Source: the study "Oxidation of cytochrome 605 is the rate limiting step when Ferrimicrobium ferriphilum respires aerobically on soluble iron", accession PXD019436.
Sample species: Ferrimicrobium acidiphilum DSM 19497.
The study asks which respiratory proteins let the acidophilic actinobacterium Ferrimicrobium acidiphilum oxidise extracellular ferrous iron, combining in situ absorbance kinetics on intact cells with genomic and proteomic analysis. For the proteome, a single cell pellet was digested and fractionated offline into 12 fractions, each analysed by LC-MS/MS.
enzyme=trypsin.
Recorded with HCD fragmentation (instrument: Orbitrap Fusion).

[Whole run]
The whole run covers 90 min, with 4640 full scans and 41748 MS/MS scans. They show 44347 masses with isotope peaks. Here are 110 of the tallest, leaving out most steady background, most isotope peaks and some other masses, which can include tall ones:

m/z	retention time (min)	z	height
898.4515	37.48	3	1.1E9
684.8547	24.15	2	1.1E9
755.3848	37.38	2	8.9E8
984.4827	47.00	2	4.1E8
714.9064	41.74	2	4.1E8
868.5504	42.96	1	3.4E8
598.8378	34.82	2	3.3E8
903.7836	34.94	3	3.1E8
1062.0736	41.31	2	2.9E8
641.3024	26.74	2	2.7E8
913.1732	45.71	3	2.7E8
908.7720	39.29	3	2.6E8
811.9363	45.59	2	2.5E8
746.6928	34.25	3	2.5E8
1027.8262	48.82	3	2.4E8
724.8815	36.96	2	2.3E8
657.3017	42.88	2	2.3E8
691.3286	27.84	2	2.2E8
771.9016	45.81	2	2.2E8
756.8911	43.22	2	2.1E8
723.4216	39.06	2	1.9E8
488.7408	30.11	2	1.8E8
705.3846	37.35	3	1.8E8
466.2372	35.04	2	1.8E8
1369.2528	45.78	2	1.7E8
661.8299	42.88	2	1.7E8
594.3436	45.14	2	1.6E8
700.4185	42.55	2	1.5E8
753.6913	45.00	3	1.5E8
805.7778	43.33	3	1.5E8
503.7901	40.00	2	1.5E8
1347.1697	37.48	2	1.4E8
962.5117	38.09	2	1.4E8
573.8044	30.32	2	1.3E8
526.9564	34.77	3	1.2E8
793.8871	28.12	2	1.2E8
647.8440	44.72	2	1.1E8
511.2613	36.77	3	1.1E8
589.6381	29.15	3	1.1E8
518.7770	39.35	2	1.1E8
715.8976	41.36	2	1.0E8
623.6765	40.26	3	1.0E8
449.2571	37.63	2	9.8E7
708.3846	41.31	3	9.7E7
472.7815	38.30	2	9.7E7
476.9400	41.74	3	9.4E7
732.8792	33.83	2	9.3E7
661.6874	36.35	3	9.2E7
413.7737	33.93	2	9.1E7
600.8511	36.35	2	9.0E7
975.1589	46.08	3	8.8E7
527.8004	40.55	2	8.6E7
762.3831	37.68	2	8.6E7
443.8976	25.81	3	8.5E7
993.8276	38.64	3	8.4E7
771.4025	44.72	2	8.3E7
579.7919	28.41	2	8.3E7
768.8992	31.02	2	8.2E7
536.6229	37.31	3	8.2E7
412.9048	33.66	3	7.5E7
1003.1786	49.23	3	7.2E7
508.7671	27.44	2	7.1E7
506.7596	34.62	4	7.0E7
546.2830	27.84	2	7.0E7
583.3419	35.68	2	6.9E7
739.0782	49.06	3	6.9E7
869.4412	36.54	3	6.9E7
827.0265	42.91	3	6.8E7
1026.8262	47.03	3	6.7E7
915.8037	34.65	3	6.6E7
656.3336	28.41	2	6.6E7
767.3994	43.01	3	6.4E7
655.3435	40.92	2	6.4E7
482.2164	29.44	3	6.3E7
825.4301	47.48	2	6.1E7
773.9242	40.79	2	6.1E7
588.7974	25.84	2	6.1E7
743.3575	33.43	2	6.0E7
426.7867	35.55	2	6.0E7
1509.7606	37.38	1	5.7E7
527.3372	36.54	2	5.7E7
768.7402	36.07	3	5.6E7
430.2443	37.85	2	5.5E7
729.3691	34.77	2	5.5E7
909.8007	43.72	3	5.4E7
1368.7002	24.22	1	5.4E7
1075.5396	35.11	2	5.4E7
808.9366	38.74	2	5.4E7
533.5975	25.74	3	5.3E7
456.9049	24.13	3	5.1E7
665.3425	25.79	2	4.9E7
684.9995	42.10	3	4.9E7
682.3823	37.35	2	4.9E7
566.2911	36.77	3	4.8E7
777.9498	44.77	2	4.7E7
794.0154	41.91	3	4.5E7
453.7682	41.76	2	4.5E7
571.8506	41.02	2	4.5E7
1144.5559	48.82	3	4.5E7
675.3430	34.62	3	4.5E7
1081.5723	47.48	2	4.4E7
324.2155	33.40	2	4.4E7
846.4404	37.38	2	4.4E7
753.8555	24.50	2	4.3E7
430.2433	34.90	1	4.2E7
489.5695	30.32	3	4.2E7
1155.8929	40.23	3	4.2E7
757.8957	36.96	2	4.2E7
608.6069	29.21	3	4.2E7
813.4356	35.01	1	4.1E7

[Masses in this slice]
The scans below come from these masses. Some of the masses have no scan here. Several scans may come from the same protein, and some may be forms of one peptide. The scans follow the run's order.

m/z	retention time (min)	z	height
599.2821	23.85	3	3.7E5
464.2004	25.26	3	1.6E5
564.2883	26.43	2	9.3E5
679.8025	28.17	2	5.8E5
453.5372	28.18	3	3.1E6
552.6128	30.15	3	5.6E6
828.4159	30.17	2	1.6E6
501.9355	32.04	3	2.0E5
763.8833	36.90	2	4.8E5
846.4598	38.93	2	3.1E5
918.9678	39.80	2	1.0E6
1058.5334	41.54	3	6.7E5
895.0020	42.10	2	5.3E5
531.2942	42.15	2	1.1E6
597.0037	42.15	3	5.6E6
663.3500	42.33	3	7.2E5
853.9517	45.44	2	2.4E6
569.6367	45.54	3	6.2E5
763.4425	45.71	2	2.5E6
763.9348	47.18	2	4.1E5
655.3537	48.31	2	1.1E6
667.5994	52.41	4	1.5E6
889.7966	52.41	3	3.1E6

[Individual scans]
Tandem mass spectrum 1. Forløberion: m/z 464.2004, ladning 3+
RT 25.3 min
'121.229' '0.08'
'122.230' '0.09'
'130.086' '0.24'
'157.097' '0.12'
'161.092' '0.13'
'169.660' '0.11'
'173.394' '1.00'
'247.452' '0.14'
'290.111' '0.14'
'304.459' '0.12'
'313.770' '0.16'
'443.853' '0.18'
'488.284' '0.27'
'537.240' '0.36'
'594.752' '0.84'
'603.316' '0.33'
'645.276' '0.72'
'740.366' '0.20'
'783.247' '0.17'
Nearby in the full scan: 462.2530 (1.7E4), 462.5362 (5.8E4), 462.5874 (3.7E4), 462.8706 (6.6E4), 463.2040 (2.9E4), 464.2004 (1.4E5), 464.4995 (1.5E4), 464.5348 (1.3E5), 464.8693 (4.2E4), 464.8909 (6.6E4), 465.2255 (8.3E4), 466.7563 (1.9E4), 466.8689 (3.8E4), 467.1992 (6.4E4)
Sequences that fit: {"TTDDW(diox)HDAIER": "85%", "another sequence or form": "15%"}
Source protein: dTDP-4-dehydrorhamnose reductase (rfbD, A0A0D8FYH8)
Ion assignments:
y9^2+: 594.752
y10^2+: 645.276
y8^2+: 537.240
y5: 603.316
y4: 488.284
y6: 740.366

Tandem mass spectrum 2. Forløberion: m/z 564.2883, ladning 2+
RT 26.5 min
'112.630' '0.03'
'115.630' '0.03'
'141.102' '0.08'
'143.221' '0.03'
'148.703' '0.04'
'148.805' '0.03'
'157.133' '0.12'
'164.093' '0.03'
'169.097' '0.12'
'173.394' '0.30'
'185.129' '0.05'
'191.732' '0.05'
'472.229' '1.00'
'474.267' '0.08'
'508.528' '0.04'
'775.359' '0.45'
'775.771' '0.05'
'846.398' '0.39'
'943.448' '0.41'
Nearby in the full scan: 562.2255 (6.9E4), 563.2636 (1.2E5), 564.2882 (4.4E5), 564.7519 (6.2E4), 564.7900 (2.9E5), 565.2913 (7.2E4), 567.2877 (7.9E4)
Sequences that fit: {"AIPAGEDLGER": "90%"}
Source protein: N-(5'-phosphoribosyl)anthranilate isomerase (trpF, A0A0D8FRP2)
Ion assignments:
y9^2+: 472.229
y7: 775.359
y9: 943.448
y8: 846.398
a2: 157.133
int PA: 169.097
int PA-28: 141.102
y4: 474.267
b2: 185.129

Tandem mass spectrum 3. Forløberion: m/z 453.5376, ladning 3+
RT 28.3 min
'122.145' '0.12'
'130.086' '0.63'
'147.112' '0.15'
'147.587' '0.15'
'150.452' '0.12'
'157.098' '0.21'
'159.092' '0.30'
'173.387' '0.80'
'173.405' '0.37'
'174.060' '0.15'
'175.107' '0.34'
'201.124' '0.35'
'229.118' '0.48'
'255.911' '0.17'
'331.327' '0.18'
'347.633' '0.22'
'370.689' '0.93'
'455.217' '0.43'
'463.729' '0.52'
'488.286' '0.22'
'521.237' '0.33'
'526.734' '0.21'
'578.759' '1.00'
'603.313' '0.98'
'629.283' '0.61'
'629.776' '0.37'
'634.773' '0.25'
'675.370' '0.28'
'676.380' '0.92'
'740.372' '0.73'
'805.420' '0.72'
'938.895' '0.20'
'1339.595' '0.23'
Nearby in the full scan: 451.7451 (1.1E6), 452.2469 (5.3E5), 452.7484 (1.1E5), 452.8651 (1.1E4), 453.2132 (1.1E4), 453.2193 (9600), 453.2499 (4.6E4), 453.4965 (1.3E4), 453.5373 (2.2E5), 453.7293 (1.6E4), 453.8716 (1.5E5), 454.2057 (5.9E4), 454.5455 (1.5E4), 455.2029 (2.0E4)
Relative to scan 1, the neutral mass is about 31.99 Da lighter. Shared peaks include scan 1's y4, y5 and y6. Moved by the same mass, divided by the ion's charge: that scan's y8^2+ to 521.237, y9^2+ to 578.759, y10^2+ to 629.283.
Sequences that fit: {"TTDDWHDAIER": "99%"}
Source protein: dTDP-4-dehydrorhamnose reductase (rfbD, A0A0D8FYH8)
Ion assignments:
y9^2+: 578.759
y5: 603.313
y6^2+: 370.689
y6: 740.372
y10^2+: 629.283
y7^2+: 463.729
y7-17^2+: 455.217
a2: 175.107
y8^2+: 521.237
imm W: 159.092
y4: 488.286

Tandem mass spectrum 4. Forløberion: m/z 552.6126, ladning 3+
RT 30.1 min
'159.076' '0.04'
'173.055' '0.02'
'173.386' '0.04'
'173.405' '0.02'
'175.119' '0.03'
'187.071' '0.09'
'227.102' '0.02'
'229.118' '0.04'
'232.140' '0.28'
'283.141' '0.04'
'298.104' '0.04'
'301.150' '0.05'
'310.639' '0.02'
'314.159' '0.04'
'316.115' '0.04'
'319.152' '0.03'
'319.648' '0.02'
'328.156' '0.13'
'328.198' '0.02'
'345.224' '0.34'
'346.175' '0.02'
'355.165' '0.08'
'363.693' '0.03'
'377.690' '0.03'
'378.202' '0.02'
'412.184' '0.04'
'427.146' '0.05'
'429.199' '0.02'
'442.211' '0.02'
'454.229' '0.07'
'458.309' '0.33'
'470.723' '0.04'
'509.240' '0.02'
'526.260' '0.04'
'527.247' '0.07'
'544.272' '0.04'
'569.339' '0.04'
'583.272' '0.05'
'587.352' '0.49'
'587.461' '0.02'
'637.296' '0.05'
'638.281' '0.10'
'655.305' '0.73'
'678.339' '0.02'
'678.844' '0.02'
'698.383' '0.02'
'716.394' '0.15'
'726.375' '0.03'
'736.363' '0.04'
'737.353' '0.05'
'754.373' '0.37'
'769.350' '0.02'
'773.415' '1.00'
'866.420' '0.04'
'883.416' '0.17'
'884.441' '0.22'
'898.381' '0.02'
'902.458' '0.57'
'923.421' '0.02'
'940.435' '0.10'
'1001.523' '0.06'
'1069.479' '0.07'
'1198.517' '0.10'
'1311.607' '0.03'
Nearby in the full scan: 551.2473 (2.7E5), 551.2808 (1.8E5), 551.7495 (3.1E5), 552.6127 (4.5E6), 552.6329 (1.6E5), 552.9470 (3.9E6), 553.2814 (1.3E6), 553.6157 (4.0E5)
Sequences that fit: {"DGKPQ(deam)QVEGEELLGR": "80%", "DGKPQQ(deam)VEGEELLGR": "15%"}
The site of the modification is ambiguous.
Source protein: Peptide deformylase (def, A0A0D8FST1)
Ion assignments under the best match:
y7: 773.415
b6: 655.305
y8: 902.458
y5: 587.352
b7: 754.373
y3: 345.224
y4: 458.309
y2: 232.140
y8-18: 884.441
b8: 883.416
y6: 716.394
b6^2+: 328.156
b6-17: 638.281
b9: 940.435
b11: 1198.517
int EG: 187.071
b10: 1069.479
int PQ(deam)QV: 454.229
b5: 527.247
y9: 1001.523
int PQ(deam)QVE: 583.272
b7-17: 737.353
b6-18: 637.296
b3: 301.150
int EGE: 316.115
int VE: 229.118
b3-18: 283.141
y5-18: 569.339
b9^2+: 470.723
b7-18: 736.363
int EG-28: 159.076
int EGE-18: 298.104
y1: 175.119
b12: 1311.607
a7: 726.375
b7^2+: 377.690
b6-18^2+: 319.152
int PQ(deam): 227.102
y12^2+ iso1: 678.844
y12^2+: 678.339
b8^2+: 442.211
int GEEL: 429.199
y3-17: 328.198
y7-18^2+: 378.202
b2: 173.055
y6-18: 698.383
b5-18: 509.240

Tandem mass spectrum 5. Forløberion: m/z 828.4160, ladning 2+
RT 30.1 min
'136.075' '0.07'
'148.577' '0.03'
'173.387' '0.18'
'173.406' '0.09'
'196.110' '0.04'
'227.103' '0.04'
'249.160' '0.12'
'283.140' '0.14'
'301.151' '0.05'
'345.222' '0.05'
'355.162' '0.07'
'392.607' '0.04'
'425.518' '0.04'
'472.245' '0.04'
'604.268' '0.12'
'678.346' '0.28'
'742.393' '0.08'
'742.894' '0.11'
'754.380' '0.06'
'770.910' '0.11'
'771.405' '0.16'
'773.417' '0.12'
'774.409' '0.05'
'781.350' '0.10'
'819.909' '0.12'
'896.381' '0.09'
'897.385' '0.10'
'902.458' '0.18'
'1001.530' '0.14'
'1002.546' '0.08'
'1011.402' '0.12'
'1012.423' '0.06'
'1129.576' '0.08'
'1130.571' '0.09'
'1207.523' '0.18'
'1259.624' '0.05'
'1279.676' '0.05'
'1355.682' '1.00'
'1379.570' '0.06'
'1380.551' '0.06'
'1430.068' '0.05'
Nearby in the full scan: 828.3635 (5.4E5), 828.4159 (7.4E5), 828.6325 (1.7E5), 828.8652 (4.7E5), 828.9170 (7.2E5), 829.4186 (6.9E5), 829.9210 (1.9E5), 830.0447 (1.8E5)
Sequences that fit: {"DGKPQQ(deam)VEGEELLGR": "75%", "DGKPQ(deam)QVEGEELLGR": "25%"}
The site of the modification is ambiguous.
Source protein: Peptide deformylase (def, A0A0D8FST1)
Ion assignments under the best match:
y12: 1355.682
y12^2+: 678.346
y8: 902.458
y14^2+ iso1: 771.405
y9: 1001.530
b3-18: 283.140
y7: 773.417
prec-17^2+: 819.909
y13^2+ iso1: 742.894
y14^2+: 770.910
y10: 1130.571
y13^2+: 742.393
int PQQ(deam): 355.162
b7: 754.380
y3: 345.222
b3: 301.151

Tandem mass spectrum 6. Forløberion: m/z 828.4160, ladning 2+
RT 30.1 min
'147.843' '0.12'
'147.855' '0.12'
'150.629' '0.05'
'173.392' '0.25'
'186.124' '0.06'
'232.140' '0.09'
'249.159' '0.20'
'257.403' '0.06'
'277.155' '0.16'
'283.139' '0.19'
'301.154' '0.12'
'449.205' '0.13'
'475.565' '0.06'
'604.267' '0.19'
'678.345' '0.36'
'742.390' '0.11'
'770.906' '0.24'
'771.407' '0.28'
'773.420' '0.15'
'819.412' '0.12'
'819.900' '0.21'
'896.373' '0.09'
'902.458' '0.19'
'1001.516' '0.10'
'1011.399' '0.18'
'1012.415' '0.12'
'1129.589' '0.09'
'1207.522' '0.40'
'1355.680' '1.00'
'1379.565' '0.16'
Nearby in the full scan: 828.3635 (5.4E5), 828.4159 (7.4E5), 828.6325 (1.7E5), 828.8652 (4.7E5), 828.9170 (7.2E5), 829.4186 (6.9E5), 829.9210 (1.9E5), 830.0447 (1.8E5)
Sequences that fit: {"DGKPQ(deam)QVEGEELLGR": "90%", "DGKPQQ(deam)VEGEELLGR": "5%"}
The site of the modification is ambiguous.
Source protein: Peptide deformylase (def, A0A0D8FST1)
Ion assignments under the best match:
y12: 1355.680
y12^2+: 678.345
y14^2+ iso1: 771.407
y14^2+: 770.906
prec-17^2+: 819.900
y8: 902.458
b3-18: 283.139
y7: 773.420
b3: 301.154
prec-18^2+: 819.412
y13^2+: 742.390
y9: 1001.516
y2: 232.140
y10: 1129.589
int GK: 186.124

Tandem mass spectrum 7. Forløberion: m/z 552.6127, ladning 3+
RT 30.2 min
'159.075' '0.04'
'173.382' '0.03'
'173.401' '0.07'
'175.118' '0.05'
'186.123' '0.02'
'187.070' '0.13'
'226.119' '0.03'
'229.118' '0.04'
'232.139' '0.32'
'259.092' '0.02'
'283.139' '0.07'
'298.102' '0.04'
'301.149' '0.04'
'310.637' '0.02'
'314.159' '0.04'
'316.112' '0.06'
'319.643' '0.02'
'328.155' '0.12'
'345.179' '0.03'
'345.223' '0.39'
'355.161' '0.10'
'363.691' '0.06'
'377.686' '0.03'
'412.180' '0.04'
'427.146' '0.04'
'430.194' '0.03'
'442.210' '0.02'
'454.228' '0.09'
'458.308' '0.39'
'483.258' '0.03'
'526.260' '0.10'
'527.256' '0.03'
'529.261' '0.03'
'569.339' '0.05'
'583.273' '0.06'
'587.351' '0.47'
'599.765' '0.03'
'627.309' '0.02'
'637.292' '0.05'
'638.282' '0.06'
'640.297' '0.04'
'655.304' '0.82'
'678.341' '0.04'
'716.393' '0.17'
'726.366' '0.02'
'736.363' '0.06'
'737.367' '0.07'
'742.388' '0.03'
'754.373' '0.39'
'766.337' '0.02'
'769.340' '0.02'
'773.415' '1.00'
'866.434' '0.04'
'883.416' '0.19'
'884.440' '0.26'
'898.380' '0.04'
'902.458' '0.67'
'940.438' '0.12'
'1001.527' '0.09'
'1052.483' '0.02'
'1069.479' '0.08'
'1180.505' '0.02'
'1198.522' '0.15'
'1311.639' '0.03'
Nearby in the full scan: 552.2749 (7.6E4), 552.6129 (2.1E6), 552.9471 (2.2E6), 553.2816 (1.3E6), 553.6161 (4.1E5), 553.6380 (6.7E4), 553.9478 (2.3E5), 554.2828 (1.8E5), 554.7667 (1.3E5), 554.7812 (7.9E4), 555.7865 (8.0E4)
Same neutral mass as scan 6, at another charge and at about the same time. A modification may sit on another residue here, which would move the fragments between the two sites. Recurring here: scan 6's b3, y2, y7, y8, y9, y12^2+ and y13^2+.
Sequences that fit: {"DGKPQQ(deam)VEGEELLGR": "95%"}
Source protein: Peptide deformylase (def, A0A0D8FST1)
Ion assignments:
y7: 773.415
b6: 655.304
y8: 902.458
y5: 587.351
b7: 754.373
y4: 458.308
y3: 345.223
y2: 232.139
y8-18: 884.440
b8: 883.416
y6: 716.393
b11: 1198.522
int EG: 187.070
b9: 940.438
b6^2+: 328.155
int PQQ(deam): 355.161
b5: 526.260
int PQQ(deam)V: 454.228
y9: 1001.527
b10: 1069.479
b3-18: 283.139
b6-17: 638.282
int PQQ(deam)VE: 583.273
int EGE: 316.112
b7-18: 736.363
b6-18: 637.292
y1: 175.118
y5-18: 569.339
b3: 301.149
int EG-28: 159.075
y12^2+: 678.341
int EGE-18: 298.102
int Q(deam)V: 229.118
int PQQ(deam)VEG: 640.297
b11^2+: 599.765
int PQ: 226.119
b7^2+: 377.686
int KPQQ(deam): 483.258
y13^2+: 742.388
b11-18: 1180.505
a6: 627.309
b8^2+: 442.210
b6-17^2+: 319.643
int EE: 259.092
int GK: 186.123

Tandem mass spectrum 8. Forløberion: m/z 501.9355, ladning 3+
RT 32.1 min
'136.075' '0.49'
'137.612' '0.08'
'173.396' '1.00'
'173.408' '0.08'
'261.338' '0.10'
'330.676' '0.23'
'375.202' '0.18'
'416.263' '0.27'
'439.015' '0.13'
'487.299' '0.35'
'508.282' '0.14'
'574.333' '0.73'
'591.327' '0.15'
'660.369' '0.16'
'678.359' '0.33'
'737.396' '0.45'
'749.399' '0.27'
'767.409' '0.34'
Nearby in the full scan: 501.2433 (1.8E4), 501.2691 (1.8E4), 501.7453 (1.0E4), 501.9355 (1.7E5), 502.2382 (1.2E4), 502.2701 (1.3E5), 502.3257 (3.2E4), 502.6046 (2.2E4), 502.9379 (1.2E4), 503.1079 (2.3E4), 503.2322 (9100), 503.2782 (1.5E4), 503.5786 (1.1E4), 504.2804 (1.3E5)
Sequences that fit: {"HSVLATSAYSAALGR": "90%"}
Source protein: dTDP-4-dehydrorhamnose reductase (rfbD, A0A0D8FYH8)
Ion assignments:
y6: 574.333
imm Y: 136.075
y7: 737.396
y5: 487.299
b8: 767.409
b7-18: 678.359
y4: 416.263
b8-18: 749.399
b8-18^2+: 375.202
b6-18: 591.327

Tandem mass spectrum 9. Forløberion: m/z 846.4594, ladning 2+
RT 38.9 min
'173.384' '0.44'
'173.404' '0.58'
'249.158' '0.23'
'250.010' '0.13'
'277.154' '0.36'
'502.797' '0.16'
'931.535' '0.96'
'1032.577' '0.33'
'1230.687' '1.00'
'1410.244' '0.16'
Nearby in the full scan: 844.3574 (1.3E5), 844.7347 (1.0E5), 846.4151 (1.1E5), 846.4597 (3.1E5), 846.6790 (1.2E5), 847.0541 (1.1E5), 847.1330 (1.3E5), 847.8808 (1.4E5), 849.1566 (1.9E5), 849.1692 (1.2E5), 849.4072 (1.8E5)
Sequences that fit: {"YLANPTTPVALTFQR": "90%"}
Source protein: Transport permease protein (tagG, A0A0D8FUZ5)
Ion assignments:
y11: 1230.687
y8: 931.535
b2: 277.154
y9: 1032.577
a2: 249.158

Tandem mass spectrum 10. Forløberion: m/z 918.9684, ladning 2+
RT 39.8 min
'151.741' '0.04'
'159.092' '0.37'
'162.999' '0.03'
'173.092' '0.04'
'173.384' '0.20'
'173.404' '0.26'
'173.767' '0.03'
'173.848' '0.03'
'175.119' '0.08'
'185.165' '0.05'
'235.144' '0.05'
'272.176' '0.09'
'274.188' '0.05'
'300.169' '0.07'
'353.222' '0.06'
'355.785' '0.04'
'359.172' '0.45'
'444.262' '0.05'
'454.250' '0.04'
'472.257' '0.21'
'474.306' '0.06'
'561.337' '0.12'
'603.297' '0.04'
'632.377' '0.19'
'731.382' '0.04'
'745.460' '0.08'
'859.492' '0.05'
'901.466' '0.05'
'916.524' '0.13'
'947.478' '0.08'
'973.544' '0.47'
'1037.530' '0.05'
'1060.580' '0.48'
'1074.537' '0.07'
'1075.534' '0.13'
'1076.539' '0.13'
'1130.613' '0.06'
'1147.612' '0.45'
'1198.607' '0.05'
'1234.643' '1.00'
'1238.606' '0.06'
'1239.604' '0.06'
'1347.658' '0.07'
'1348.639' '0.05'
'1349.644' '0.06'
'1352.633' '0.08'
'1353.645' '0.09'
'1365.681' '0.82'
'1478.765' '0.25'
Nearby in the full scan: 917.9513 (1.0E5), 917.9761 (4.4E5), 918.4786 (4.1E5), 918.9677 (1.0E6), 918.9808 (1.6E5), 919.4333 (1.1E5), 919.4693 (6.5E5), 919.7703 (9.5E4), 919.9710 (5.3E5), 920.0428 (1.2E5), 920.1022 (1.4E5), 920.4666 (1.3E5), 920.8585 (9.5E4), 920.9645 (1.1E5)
Sequences that fit: {"TAWLMSSSGGNIASTVVR": "99%"}
Source protein: dTDP-4-dehydrorhamnose reductase (rfbD, A0A0D8FYH8)
Ion assignments:
y13: 1234.643
y14: 1365.681
y11: 1060.580
y10: 973.544
y12: 1147.612
b3: 359.172
imm W: 159.092
y15: 1478.765
b4: 472.257
y6: 632.377
y9: 916.524
y5: 561.337
int WL-28: 272.176
y7: 745.460
y1: 175.119
int WL: 300.169
y14-18: 1347.658
y4: 474.306
y2: 274.188
a4: 444.262
b2: 173.092
y15-17^2+: 731.382
b5: 603.297
b4-18: 454.250

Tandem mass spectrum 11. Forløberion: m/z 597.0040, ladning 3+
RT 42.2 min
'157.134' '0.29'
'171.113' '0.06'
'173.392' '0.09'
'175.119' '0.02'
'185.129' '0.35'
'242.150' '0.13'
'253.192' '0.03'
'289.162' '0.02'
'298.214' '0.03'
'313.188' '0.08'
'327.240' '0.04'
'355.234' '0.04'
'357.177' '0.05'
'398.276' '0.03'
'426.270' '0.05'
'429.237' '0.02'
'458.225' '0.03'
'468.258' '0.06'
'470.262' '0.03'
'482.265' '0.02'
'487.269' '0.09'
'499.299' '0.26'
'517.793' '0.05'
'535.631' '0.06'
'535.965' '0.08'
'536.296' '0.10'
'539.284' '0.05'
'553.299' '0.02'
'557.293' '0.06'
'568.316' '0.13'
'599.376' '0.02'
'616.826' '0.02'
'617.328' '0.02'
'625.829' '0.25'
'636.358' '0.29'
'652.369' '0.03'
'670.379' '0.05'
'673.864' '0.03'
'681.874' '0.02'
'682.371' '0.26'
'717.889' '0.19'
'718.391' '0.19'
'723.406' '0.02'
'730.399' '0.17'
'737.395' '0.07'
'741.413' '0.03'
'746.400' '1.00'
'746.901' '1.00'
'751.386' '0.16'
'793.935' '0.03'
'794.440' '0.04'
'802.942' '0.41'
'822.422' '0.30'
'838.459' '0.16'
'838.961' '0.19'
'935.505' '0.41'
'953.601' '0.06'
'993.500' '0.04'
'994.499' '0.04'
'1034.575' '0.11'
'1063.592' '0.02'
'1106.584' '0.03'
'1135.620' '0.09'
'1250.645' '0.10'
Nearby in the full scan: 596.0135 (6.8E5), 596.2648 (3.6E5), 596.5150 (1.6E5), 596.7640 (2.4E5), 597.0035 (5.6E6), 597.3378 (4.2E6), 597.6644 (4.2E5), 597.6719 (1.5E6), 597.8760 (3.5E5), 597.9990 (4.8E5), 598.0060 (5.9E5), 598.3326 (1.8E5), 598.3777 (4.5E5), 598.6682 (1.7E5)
Sequences that fit: {"LAIGALDTVLADHPLNR": "99%"}
Source protein: Haloacetate dehalogenase H-2 (dehH2, A0A0D8FWP7)
Ion assignments:
y14^2+ iso1: 746.901
y14^2+: 746.400
y8: 935.505
y15^2+: 802.942
b2: 185.129
y7: 822.422
a2: 157.134
y5: 636.358
y4: 499.299
y12^2+: 682.371
y11^2+: 625.829
y13^2+ iso1: 718.391
y13^2+: 717.889
y16^2+ iso1: 838.961
y6: 751.386
y16^2+: 838.459
y10^2+: 568.316
int AIG: 242.150
y9: 1034.575
y15^3+ iso2: 536.296
y11: 1250.645
y10: 1135.620
y15^3+ iso1: 535.965
int AIGA: 313.188
y14-18^2+: 737.395
y8^2+: 468.258
int IG: 171.113
y15^3+: 535.631
y9^2+: 517.793
b5: 426.270
int GALD: 357.177
a4: 327.240
y15-18^2+ iso1: 794.440
b4: 355.234
b3: 298.214
y15-18^2+: 793.935
y12-17^2+: 673.864
a5: 398.276
int LDTV: 429.237
y11-18^2+ iso1: 617.328
y11-18^2+: 616.826
y1: 175.119
y2: 289.162

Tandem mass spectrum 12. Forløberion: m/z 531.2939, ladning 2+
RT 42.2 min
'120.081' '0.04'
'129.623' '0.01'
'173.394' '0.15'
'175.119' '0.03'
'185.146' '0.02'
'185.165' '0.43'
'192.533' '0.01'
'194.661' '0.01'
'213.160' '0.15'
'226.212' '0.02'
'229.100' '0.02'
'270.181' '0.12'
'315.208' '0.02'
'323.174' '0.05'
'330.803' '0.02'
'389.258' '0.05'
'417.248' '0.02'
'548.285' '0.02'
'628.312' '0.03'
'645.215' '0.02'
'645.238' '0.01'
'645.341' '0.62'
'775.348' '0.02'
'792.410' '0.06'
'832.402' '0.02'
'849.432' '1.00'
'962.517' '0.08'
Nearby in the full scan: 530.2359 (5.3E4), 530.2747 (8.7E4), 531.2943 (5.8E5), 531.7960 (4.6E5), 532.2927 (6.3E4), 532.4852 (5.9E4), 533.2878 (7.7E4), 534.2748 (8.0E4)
Sequences that fit: {"VIGFPMLER": "99%"}
Source protein: D-glycero-alpha-D-manno-heptose 1-phosphate guanylyltransferase (hddC1, A0A0D8FY61)
Ion assignments:
y7: 849.432
b6: 645.341
a2: 185.165
b2: 213.160
b3: 270.181
y8: 962.517
y6: 792.410
y5^2+: 323.174
a4: 389.258
imm F: 120.081
y5-17: 628.312
y1: 175.119
y7-17: 832.402
int PM: 229.100
b4: 417.248
y4: 548.285

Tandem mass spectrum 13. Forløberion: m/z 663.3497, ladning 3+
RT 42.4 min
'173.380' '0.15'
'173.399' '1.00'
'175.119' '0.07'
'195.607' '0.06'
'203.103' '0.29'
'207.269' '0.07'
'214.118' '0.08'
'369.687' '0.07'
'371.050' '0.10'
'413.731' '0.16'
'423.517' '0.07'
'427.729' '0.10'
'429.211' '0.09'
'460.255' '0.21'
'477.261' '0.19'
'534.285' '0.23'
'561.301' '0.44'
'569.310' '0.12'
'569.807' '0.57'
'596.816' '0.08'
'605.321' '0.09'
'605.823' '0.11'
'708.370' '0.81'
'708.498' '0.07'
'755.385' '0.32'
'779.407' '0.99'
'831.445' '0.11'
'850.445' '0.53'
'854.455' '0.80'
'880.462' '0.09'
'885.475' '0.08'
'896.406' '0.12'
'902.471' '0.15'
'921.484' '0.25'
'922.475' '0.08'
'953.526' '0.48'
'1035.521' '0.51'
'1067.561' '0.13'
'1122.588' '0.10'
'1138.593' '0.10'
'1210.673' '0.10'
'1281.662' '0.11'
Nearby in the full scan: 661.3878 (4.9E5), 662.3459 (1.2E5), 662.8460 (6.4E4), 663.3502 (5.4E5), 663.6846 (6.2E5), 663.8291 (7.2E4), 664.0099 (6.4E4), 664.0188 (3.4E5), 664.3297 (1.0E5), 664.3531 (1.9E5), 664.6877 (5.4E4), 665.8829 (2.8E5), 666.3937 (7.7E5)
Sequences that fit: {"SLRPDWVVNAAAFTAVDR": "99%"}
Source protein: dTDP-4-dehydrorhamnose reductase (rfbD, A0A0D8FYH8)
Ion assignments:
y7: 779.407
y6: 708.370
b7: 854.455
b10^2+: 569.807
y8: 850.445
y10: 1035.521
b8: 953.526
y5: 561.301
b6: 755.385
y9: 921.484
b9^2+: 534.285
y4: 460.255
b8^2+: 477.261
b9: 1067.561
b5: 569.310
b11^2+ iso1: 605.823
b7^2+: 427.729
b10: 1138.593
b11^2+: 605.321
int VN: 214.118
y16-18^2+: 885.475
b11-17^2+: 596.816
b6-17^2+: 369.687
y1: 175.119

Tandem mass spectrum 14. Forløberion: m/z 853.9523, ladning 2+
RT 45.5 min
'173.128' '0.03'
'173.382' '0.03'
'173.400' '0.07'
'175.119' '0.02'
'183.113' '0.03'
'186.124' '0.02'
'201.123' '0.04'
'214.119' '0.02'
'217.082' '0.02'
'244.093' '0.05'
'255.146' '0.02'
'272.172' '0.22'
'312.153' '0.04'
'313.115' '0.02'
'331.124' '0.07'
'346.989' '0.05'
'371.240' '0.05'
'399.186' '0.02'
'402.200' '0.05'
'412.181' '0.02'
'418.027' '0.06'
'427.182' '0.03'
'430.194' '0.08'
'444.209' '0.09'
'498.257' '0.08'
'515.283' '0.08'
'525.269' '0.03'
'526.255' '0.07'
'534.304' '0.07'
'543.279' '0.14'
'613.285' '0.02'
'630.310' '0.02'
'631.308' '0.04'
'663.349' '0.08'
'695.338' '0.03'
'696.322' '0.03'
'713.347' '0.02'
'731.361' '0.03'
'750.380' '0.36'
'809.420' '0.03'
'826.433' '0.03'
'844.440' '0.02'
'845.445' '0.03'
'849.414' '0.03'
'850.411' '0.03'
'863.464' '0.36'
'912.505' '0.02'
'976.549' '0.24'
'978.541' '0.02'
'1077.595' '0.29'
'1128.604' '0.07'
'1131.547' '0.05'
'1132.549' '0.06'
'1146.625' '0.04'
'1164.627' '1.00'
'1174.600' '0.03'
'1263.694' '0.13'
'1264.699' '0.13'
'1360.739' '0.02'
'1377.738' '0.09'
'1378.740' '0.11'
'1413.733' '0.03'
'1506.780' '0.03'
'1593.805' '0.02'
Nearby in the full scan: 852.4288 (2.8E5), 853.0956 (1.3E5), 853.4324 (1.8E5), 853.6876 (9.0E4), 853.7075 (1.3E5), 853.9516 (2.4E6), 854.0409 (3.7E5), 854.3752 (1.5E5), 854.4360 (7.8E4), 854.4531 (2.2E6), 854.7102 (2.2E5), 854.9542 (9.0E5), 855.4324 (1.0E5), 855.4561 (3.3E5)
Sequences that fit: {"LSENVSTLLSEYVPR": "99%"}
Source protein: Dipeptide transport system permease protein DppB (dppB1, A0A0D8FY02)
Ion assignments:
y10: 1164.627
y7: 863.464
y6: 750.380
y9: 1077.595
y8: 976.549
y2: 272.172
b5: 543.279
y11 iso1: 1264.699
y11: 1263.694
y12 iso1: 1378.740
b4: 444.209
y12: 1377.738
a5: 515.283
int SENV: 430.194
y5: 663.349
int SEN: 331.124
y4: 534.304
b5-17: 526.255
y3: 371.240
int EN: 244.093
int NVST: 402.200
b3-18: 312.153
b2: 201.123
y10-18: 1146.625
b2-18: 183.113
y13: 1506.780
b8-18: 826.433
b4-17: 427.182
b5-18: 525.269
b7: 731.361
a2: 173.128
prec-17^2+: 845.445
int SE: 217.082
b6: 630.310
int NV-28: 186.124
b7-18: 713.347
b6-17: 613.285
y2-17: 255.146
y14: 1593.805
y1: 175.119
int SEN-18: 313.115
b8: 844.440
int NV: 214.119

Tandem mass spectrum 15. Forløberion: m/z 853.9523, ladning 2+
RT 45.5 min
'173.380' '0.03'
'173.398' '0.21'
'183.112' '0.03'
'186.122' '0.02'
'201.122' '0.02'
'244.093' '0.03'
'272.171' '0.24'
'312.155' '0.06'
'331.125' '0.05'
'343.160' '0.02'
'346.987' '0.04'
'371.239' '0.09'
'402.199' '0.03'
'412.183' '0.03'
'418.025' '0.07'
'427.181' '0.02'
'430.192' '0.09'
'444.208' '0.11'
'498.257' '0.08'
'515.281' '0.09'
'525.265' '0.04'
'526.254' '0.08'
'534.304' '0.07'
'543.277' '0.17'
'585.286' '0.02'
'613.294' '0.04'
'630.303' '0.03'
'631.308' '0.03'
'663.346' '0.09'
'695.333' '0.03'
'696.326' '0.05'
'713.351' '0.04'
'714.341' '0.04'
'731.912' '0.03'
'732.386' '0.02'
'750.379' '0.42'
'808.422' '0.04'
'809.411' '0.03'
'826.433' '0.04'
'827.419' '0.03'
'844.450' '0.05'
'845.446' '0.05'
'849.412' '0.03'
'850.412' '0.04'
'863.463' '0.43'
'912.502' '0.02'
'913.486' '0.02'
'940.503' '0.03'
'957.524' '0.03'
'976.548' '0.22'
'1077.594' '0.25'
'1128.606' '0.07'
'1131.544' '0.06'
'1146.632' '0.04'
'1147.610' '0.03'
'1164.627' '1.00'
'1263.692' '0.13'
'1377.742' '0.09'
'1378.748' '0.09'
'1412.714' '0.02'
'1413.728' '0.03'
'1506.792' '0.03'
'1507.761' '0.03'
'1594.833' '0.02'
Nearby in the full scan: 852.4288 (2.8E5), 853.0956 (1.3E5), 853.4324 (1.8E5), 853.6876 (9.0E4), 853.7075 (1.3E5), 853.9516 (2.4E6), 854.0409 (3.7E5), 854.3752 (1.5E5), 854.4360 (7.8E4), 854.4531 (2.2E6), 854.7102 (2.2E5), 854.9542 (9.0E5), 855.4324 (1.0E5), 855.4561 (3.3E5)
Same precursor as scan 14 and at about the same time. Shared peaks include scan 14's y6, y7, y8, y9, y10, y11, y12 and y13.
Sequences that fit: {"LSENVSTLLSEYVPR": "99%"}
Source protein: Dipeptide transport system permease protein DppB (dppB1, A0A0D8FY02)
Ion assignments:
y10: 1164.627
y7: 863.463
y6: 750.379
y9: 1077.594
y2: 272.171
y8: 976.548
b5: 543.277
y11: 1263.692
b4: 444.208
y3: 371.239
y12 iso1: 1378.748
int SENV: 430.192
y12: 1377.742
a5: 515.281
y5: 663.346
b5-17: 526.254
y4: 534.304
b3-18: 312.155
prec-17^2+: 845.446
int SEN: 331.125
b8: 844.450
b5-18: 525.265
b8-18: 826.433
b7-18: 713.351
b9: 957.524
b8-17: 827.419
y10-17: 1147.610
b2-18: 183.112
int EN: 244.093
b9-17: 940.503
b6: 630.303
y13: 1506.792
int NVST: 402.199
int ENV: 343.160
b2: 201.122
b4-17: 427.181

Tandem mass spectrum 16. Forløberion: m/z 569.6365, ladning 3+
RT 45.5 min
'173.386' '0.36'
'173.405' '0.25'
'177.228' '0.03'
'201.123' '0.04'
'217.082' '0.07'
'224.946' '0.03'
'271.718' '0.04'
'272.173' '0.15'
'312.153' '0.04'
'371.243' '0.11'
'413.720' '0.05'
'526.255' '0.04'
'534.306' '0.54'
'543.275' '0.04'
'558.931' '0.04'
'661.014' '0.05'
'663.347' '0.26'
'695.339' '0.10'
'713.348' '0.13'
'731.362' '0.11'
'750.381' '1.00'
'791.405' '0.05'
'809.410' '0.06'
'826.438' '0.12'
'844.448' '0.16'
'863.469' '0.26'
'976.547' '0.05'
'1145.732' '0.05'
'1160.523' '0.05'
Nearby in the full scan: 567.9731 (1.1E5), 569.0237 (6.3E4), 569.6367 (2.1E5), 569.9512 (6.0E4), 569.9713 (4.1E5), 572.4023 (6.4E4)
Same neutral mass as scan 14, at another charge and at about the same time. Recurring here: that scan's b8, y2, y3, y4, y5, y6, y7 and y8.
Sequences that fit: {"LSENVSTLLSEYVPR": "99%"}
Source protein: Dipeptide transport system permease protein DppB (dppB1, A0A0D8FY02)
Ion assignments:
y6: 750.381
y4: 534.306
y5: 663.347
y7: 863.469
b8: 844.448
y2: 272.173
b7-18: 713.348
b8-18: 826.438
y3: 371.243
b7: 731.362
int SE: 217.082
y8: 976.547
b2: 201.123
b3-18: 312.153
b5: 543.275
b5-17: 526.255

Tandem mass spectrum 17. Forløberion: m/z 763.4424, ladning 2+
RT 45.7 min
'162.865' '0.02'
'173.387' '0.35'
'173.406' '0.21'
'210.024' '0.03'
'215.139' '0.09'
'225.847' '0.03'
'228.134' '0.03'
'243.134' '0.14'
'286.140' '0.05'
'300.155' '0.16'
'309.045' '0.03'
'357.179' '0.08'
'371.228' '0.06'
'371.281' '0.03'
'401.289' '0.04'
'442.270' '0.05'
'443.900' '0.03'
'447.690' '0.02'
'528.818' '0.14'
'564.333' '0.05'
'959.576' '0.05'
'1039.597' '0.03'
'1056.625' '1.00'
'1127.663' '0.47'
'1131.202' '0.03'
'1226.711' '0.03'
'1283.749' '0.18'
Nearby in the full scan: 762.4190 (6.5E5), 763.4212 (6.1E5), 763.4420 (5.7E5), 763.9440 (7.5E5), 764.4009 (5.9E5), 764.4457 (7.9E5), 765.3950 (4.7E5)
Sequences that fit: {"IEGVAPSNMLILIR": "90%"}
Source protein: UDP-N-acetylglucosamine 1-carboxyvinyltransferase (murA, A0A0D8FW83)
Ion assignments:
y9: 1056.625
y10: 1127.663
y12: 1283.749
b3: 300.155
y9^2+: 528.818
b2: 243.134
a2: 215.139
int EGVA: 357.179
int EGV: 286.140
y10^2+: 564.333
y8: 959.576
y3: 401.289
y9-17: 1039.597
y11: 1226.711
int GVA: 228.134

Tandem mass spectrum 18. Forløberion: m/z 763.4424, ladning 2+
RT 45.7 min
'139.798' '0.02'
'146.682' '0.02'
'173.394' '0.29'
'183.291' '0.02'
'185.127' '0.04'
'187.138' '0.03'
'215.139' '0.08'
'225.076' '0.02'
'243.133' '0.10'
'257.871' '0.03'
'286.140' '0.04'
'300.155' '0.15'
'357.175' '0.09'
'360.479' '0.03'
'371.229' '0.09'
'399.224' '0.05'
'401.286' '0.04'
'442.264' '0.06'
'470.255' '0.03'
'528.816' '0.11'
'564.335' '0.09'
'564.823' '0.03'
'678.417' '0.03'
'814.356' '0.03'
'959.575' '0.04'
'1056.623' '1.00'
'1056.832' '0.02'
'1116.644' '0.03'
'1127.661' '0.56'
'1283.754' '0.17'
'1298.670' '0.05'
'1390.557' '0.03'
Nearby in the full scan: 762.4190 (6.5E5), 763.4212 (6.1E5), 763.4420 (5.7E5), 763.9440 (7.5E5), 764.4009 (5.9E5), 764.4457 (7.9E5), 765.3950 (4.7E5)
Same precursor as scan 17 and at about the same time. Shared peaks include scan 17's b3, y3, y8, y9, y9^2+, y10, y10^2+ and y12.
Sequences that fit: {"IEGVAPSNMLILIR": "90%"}
Source protein: UDP-N-acetylglucosamine 1-carboxyvinyltransferase (murA, A0A0D8FW83)
Ion assignments:
y9: 1056.623
y10: 1127.661
y12: 1283.754
b3: 300.155
y9^2+: 528.816
b2: 243.133
a4: 371.229
y10^2+: 564.335
int EGVA: 357.175
a2: 215.139
a5: 442.264
b4: 399.224
int EGV: 286.140
y8: 959.575
y3: 401.286
b5: 470.255

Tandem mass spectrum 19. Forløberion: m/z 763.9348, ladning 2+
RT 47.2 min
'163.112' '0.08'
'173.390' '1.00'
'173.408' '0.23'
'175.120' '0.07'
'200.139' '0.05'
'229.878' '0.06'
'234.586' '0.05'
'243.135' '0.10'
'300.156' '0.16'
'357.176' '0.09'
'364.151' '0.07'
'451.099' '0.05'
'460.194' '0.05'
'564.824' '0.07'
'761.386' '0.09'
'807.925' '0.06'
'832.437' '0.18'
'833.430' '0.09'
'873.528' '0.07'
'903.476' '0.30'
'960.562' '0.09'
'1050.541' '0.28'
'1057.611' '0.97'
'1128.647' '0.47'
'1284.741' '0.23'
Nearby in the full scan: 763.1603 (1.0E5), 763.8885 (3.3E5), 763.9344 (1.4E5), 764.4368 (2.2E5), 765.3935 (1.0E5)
Against scan 17, the neutral mass is about 0.98 Da heavier. Shared peaks include scan 17's b2 and b3. Moved by the same mass, divided by the ion's charge: that scan's y8 to 960.562, y9 to 1057.611, y10 to 1128.647, y10^2+ to 564.824, y12 to 1284.741.
Sequences that fit: {"IEGVAPSN(deam)MLILIR": "85%", "another sequence or form": "15%"}
Source protein: UDP-N-acetylglucosamine 1-carboxyvinyltransferase (murA, A0A0D8FW83)
Ion assignments:
y9: 1057.611
y10: 1128.647
y12: 1284.741
b3: 300.156
b2: 243.135
y8: 960.562
int EGVA: 357.176
y7: 873.528
y10^2+: 564.824
y1: 175.120

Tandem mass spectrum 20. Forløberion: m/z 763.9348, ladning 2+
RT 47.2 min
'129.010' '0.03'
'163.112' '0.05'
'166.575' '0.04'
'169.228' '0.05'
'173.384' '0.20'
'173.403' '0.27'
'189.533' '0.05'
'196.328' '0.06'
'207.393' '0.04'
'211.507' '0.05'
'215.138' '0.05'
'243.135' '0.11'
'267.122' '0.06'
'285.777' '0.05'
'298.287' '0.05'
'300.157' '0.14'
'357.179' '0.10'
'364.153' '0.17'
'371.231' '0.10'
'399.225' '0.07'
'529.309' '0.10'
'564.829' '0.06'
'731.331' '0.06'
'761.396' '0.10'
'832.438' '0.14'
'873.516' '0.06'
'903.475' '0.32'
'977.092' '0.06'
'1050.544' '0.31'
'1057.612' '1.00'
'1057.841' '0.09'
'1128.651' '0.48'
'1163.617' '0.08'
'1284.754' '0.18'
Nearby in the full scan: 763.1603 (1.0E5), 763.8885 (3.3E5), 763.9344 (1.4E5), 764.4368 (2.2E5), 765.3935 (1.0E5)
The same precursor as scan 19 and at about the same time. Recurring here: scan 19's b2, b3, y9, y10, y10^2+ and y12.
Sequences that fit: {"IEGVAPSN(deam)MLILIR": "75%", "another sequence or form": "25%"}
Source protein: UDP-N-acetylglucosamine 1-carboxyvinyltransferase (murA, A0A0D8FW83), if the peptide is right
Ion assignments:
y9: 1057.612
y10: 1128.651
y12: 1284.754
b3: 300.157
b2: 243.135
y9^2+: 529.309
int EGVA: 357.179
a4: 371.231
b4: 399.225
y10^2+: 564.829
a2: 215.138

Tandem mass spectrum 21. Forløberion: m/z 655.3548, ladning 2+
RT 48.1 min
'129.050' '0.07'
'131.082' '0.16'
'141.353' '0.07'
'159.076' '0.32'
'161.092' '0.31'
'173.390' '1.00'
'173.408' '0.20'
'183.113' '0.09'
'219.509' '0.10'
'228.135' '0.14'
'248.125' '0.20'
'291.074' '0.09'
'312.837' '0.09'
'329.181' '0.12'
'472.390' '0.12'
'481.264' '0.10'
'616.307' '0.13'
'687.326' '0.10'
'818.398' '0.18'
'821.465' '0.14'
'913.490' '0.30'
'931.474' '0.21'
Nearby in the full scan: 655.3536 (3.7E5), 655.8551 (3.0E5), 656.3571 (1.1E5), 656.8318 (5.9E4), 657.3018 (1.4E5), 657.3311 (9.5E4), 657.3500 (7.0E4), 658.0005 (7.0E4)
Sequences that fit: unknown

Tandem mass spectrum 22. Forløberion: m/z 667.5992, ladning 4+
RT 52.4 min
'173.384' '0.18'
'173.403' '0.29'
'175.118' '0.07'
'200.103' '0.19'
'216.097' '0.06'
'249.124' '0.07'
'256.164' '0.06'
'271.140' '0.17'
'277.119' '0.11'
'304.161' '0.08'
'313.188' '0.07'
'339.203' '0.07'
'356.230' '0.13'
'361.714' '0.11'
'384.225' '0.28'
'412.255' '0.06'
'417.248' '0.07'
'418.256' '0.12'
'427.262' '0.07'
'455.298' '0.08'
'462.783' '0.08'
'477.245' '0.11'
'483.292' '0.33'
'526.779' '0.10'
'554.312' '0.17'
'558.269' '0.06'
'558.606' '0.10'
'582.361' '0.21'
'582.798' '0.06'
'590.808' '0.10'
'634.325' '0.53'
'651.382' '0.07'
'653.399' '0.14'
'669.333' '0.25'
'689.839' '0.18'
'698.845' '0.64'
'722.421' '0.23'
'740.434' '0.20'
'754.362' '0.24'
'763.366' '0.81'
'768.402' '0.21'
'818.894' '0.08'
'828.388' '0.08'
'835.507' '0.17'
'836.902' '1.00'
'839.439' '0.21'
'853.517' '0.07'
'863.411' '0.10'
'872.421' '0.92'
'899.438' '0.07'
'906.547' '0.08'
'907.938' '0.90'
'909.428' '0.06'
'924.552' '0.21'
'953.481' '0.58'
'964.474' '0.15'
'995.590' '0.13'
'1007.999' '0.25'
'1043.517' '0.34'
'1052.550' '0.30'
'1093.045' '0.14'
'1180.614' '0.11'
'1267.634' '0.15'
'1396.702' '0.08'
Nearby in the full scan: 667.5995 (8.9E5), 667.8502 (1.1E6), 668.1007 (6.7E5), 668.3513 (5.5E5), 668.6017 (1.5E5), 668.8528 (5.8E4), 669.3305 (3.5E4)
Sequences that fit: {"AGAALVVASLAAFEESQVNAVDHIER": "99%"}
Source protein: UDP-N-acetylglucosamine 1-carboxyvinyltransferase (murA, A0A0D8FW83)
Ion assignments:
y14^2+: 836.902
y15^2+: 872.421
y16^2+: 907.938
y13^2+: 763.366
y12^2+: 698.845
y8: 953.481
y11^2+: 634.325
y19^2+: 1043.517
b6: 483.292
y9: 1052.550
b5: 384.225
y5: 669.333
y18^2+: 1007.999
y13-18^2+: 754.362
b9-18: 722.421
y7: 839.439
b7: 582.361
b11: 924.552
y6: 768.402
b9: 740.434
b3: 200.103
y12-18^2+: 689.839
b10-18: 835.507
b4: 271.140
y17^2+: 964.474
y11: 1267.634
y20^2+: 1093.045
b8: 653.399
a5: 356.230
b12: 995.590
y8^2+: 477.245
y10: 1180.614
int FE: 277.119
y10^2+: 590.808
y15-18^2+: 863.411
y9^2+: 526.779
y14^3+ iso1: 558.606
a6: 455.298
b11-18: 906.547
y14-17^2+: 828.388
y2: 304.161
b10: 853.517
y3: 417.248
int GAAL: 313.188
y1: 175.118
int FE-28: 249.124
y14^3+: 558.269
int AAL: 256.164
int SQ: 216.097

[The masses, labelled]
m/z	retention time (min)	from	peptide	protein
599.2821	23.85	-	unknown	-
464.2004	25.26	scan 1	TTDDW(diox)HDAIER	rfbD
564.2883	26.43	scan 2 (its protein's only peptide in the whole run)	AIPAGEDLGER	trpF (rests on one peptide)
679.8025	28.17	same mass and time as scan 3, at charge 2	TTDDWHDAIER	rfbD
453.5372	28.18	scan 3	TTDDWHDAIER	rfbD
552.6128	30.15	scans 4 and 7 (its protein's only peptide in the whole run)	DGKPQQ(deam)VEGEELLGR	def (rests on one peptide)
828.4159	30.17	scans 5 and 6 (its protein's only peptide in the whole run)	DGKPQ(deam)QVEGEELLGR (site uncertain)	def (rests on one peptide)
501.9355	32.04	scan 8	HSVLATSAYSAALGR	rfbD
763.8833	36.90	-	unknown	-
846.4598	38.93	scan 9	YLANPTTPVALTFQR	tagG
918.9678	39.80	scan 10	TAWLMSSSGGNIASTVVR	rfbD
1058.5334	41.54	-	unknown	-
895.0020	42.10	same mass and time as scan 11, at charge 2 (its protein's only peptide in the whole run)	LAIGALDTVLADHPLNR	dehH2 (rests on one peptide)
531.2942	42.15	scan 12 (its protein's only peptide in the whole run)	VIGFPMLER	hddC1 (rests on one peptide)
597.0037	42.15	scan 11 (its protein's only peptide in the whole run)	LAIGALDTVLADHPLNR	dehH2 (rests on one peptide)
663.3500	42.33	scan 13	SLRPDWVVNAAAFTAVDR	rfbD
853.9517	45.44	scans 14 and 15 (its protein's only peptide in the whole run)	LSENVSTLLSEYVPR	dppB1 (rests on one peptide)
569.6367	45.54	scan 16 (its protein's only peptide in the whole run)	LSENVSTLLSEYVPR	dppB1 (rests on one peptide)
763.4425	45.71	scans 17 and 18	IEGVAPSNMLILIR	murA
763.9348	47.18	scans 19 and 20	IEGVAPSN(deam)MLILIR	murA
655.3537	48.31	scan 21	unknown	-
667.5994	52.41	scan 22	AGAALVVASLAAFEESQVNAVDHIER	murA
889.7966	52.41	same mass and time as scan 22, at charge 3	AGAALVVASLAAFEESQVNAVDHIER	murA

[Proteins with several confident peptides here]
- Scans 1, 3, 8, 10 and 13: 4 peptides of dTDP-4-dehydrorhamnose reductase (rfbD, A0A0D8FYH8). These scans cover residues 54-71, 151-168 and 255-280 of its 288 residues.
- Scans 17, 18, 19 and 22: 2 peptides of UDP-N-acetylglucosamine 1-carboxyvinyltransferase (murA, A0A0D8FW83). These scans cover residues 254-267 and 374-399 of its 420 residues. Scan 20 may belong here too.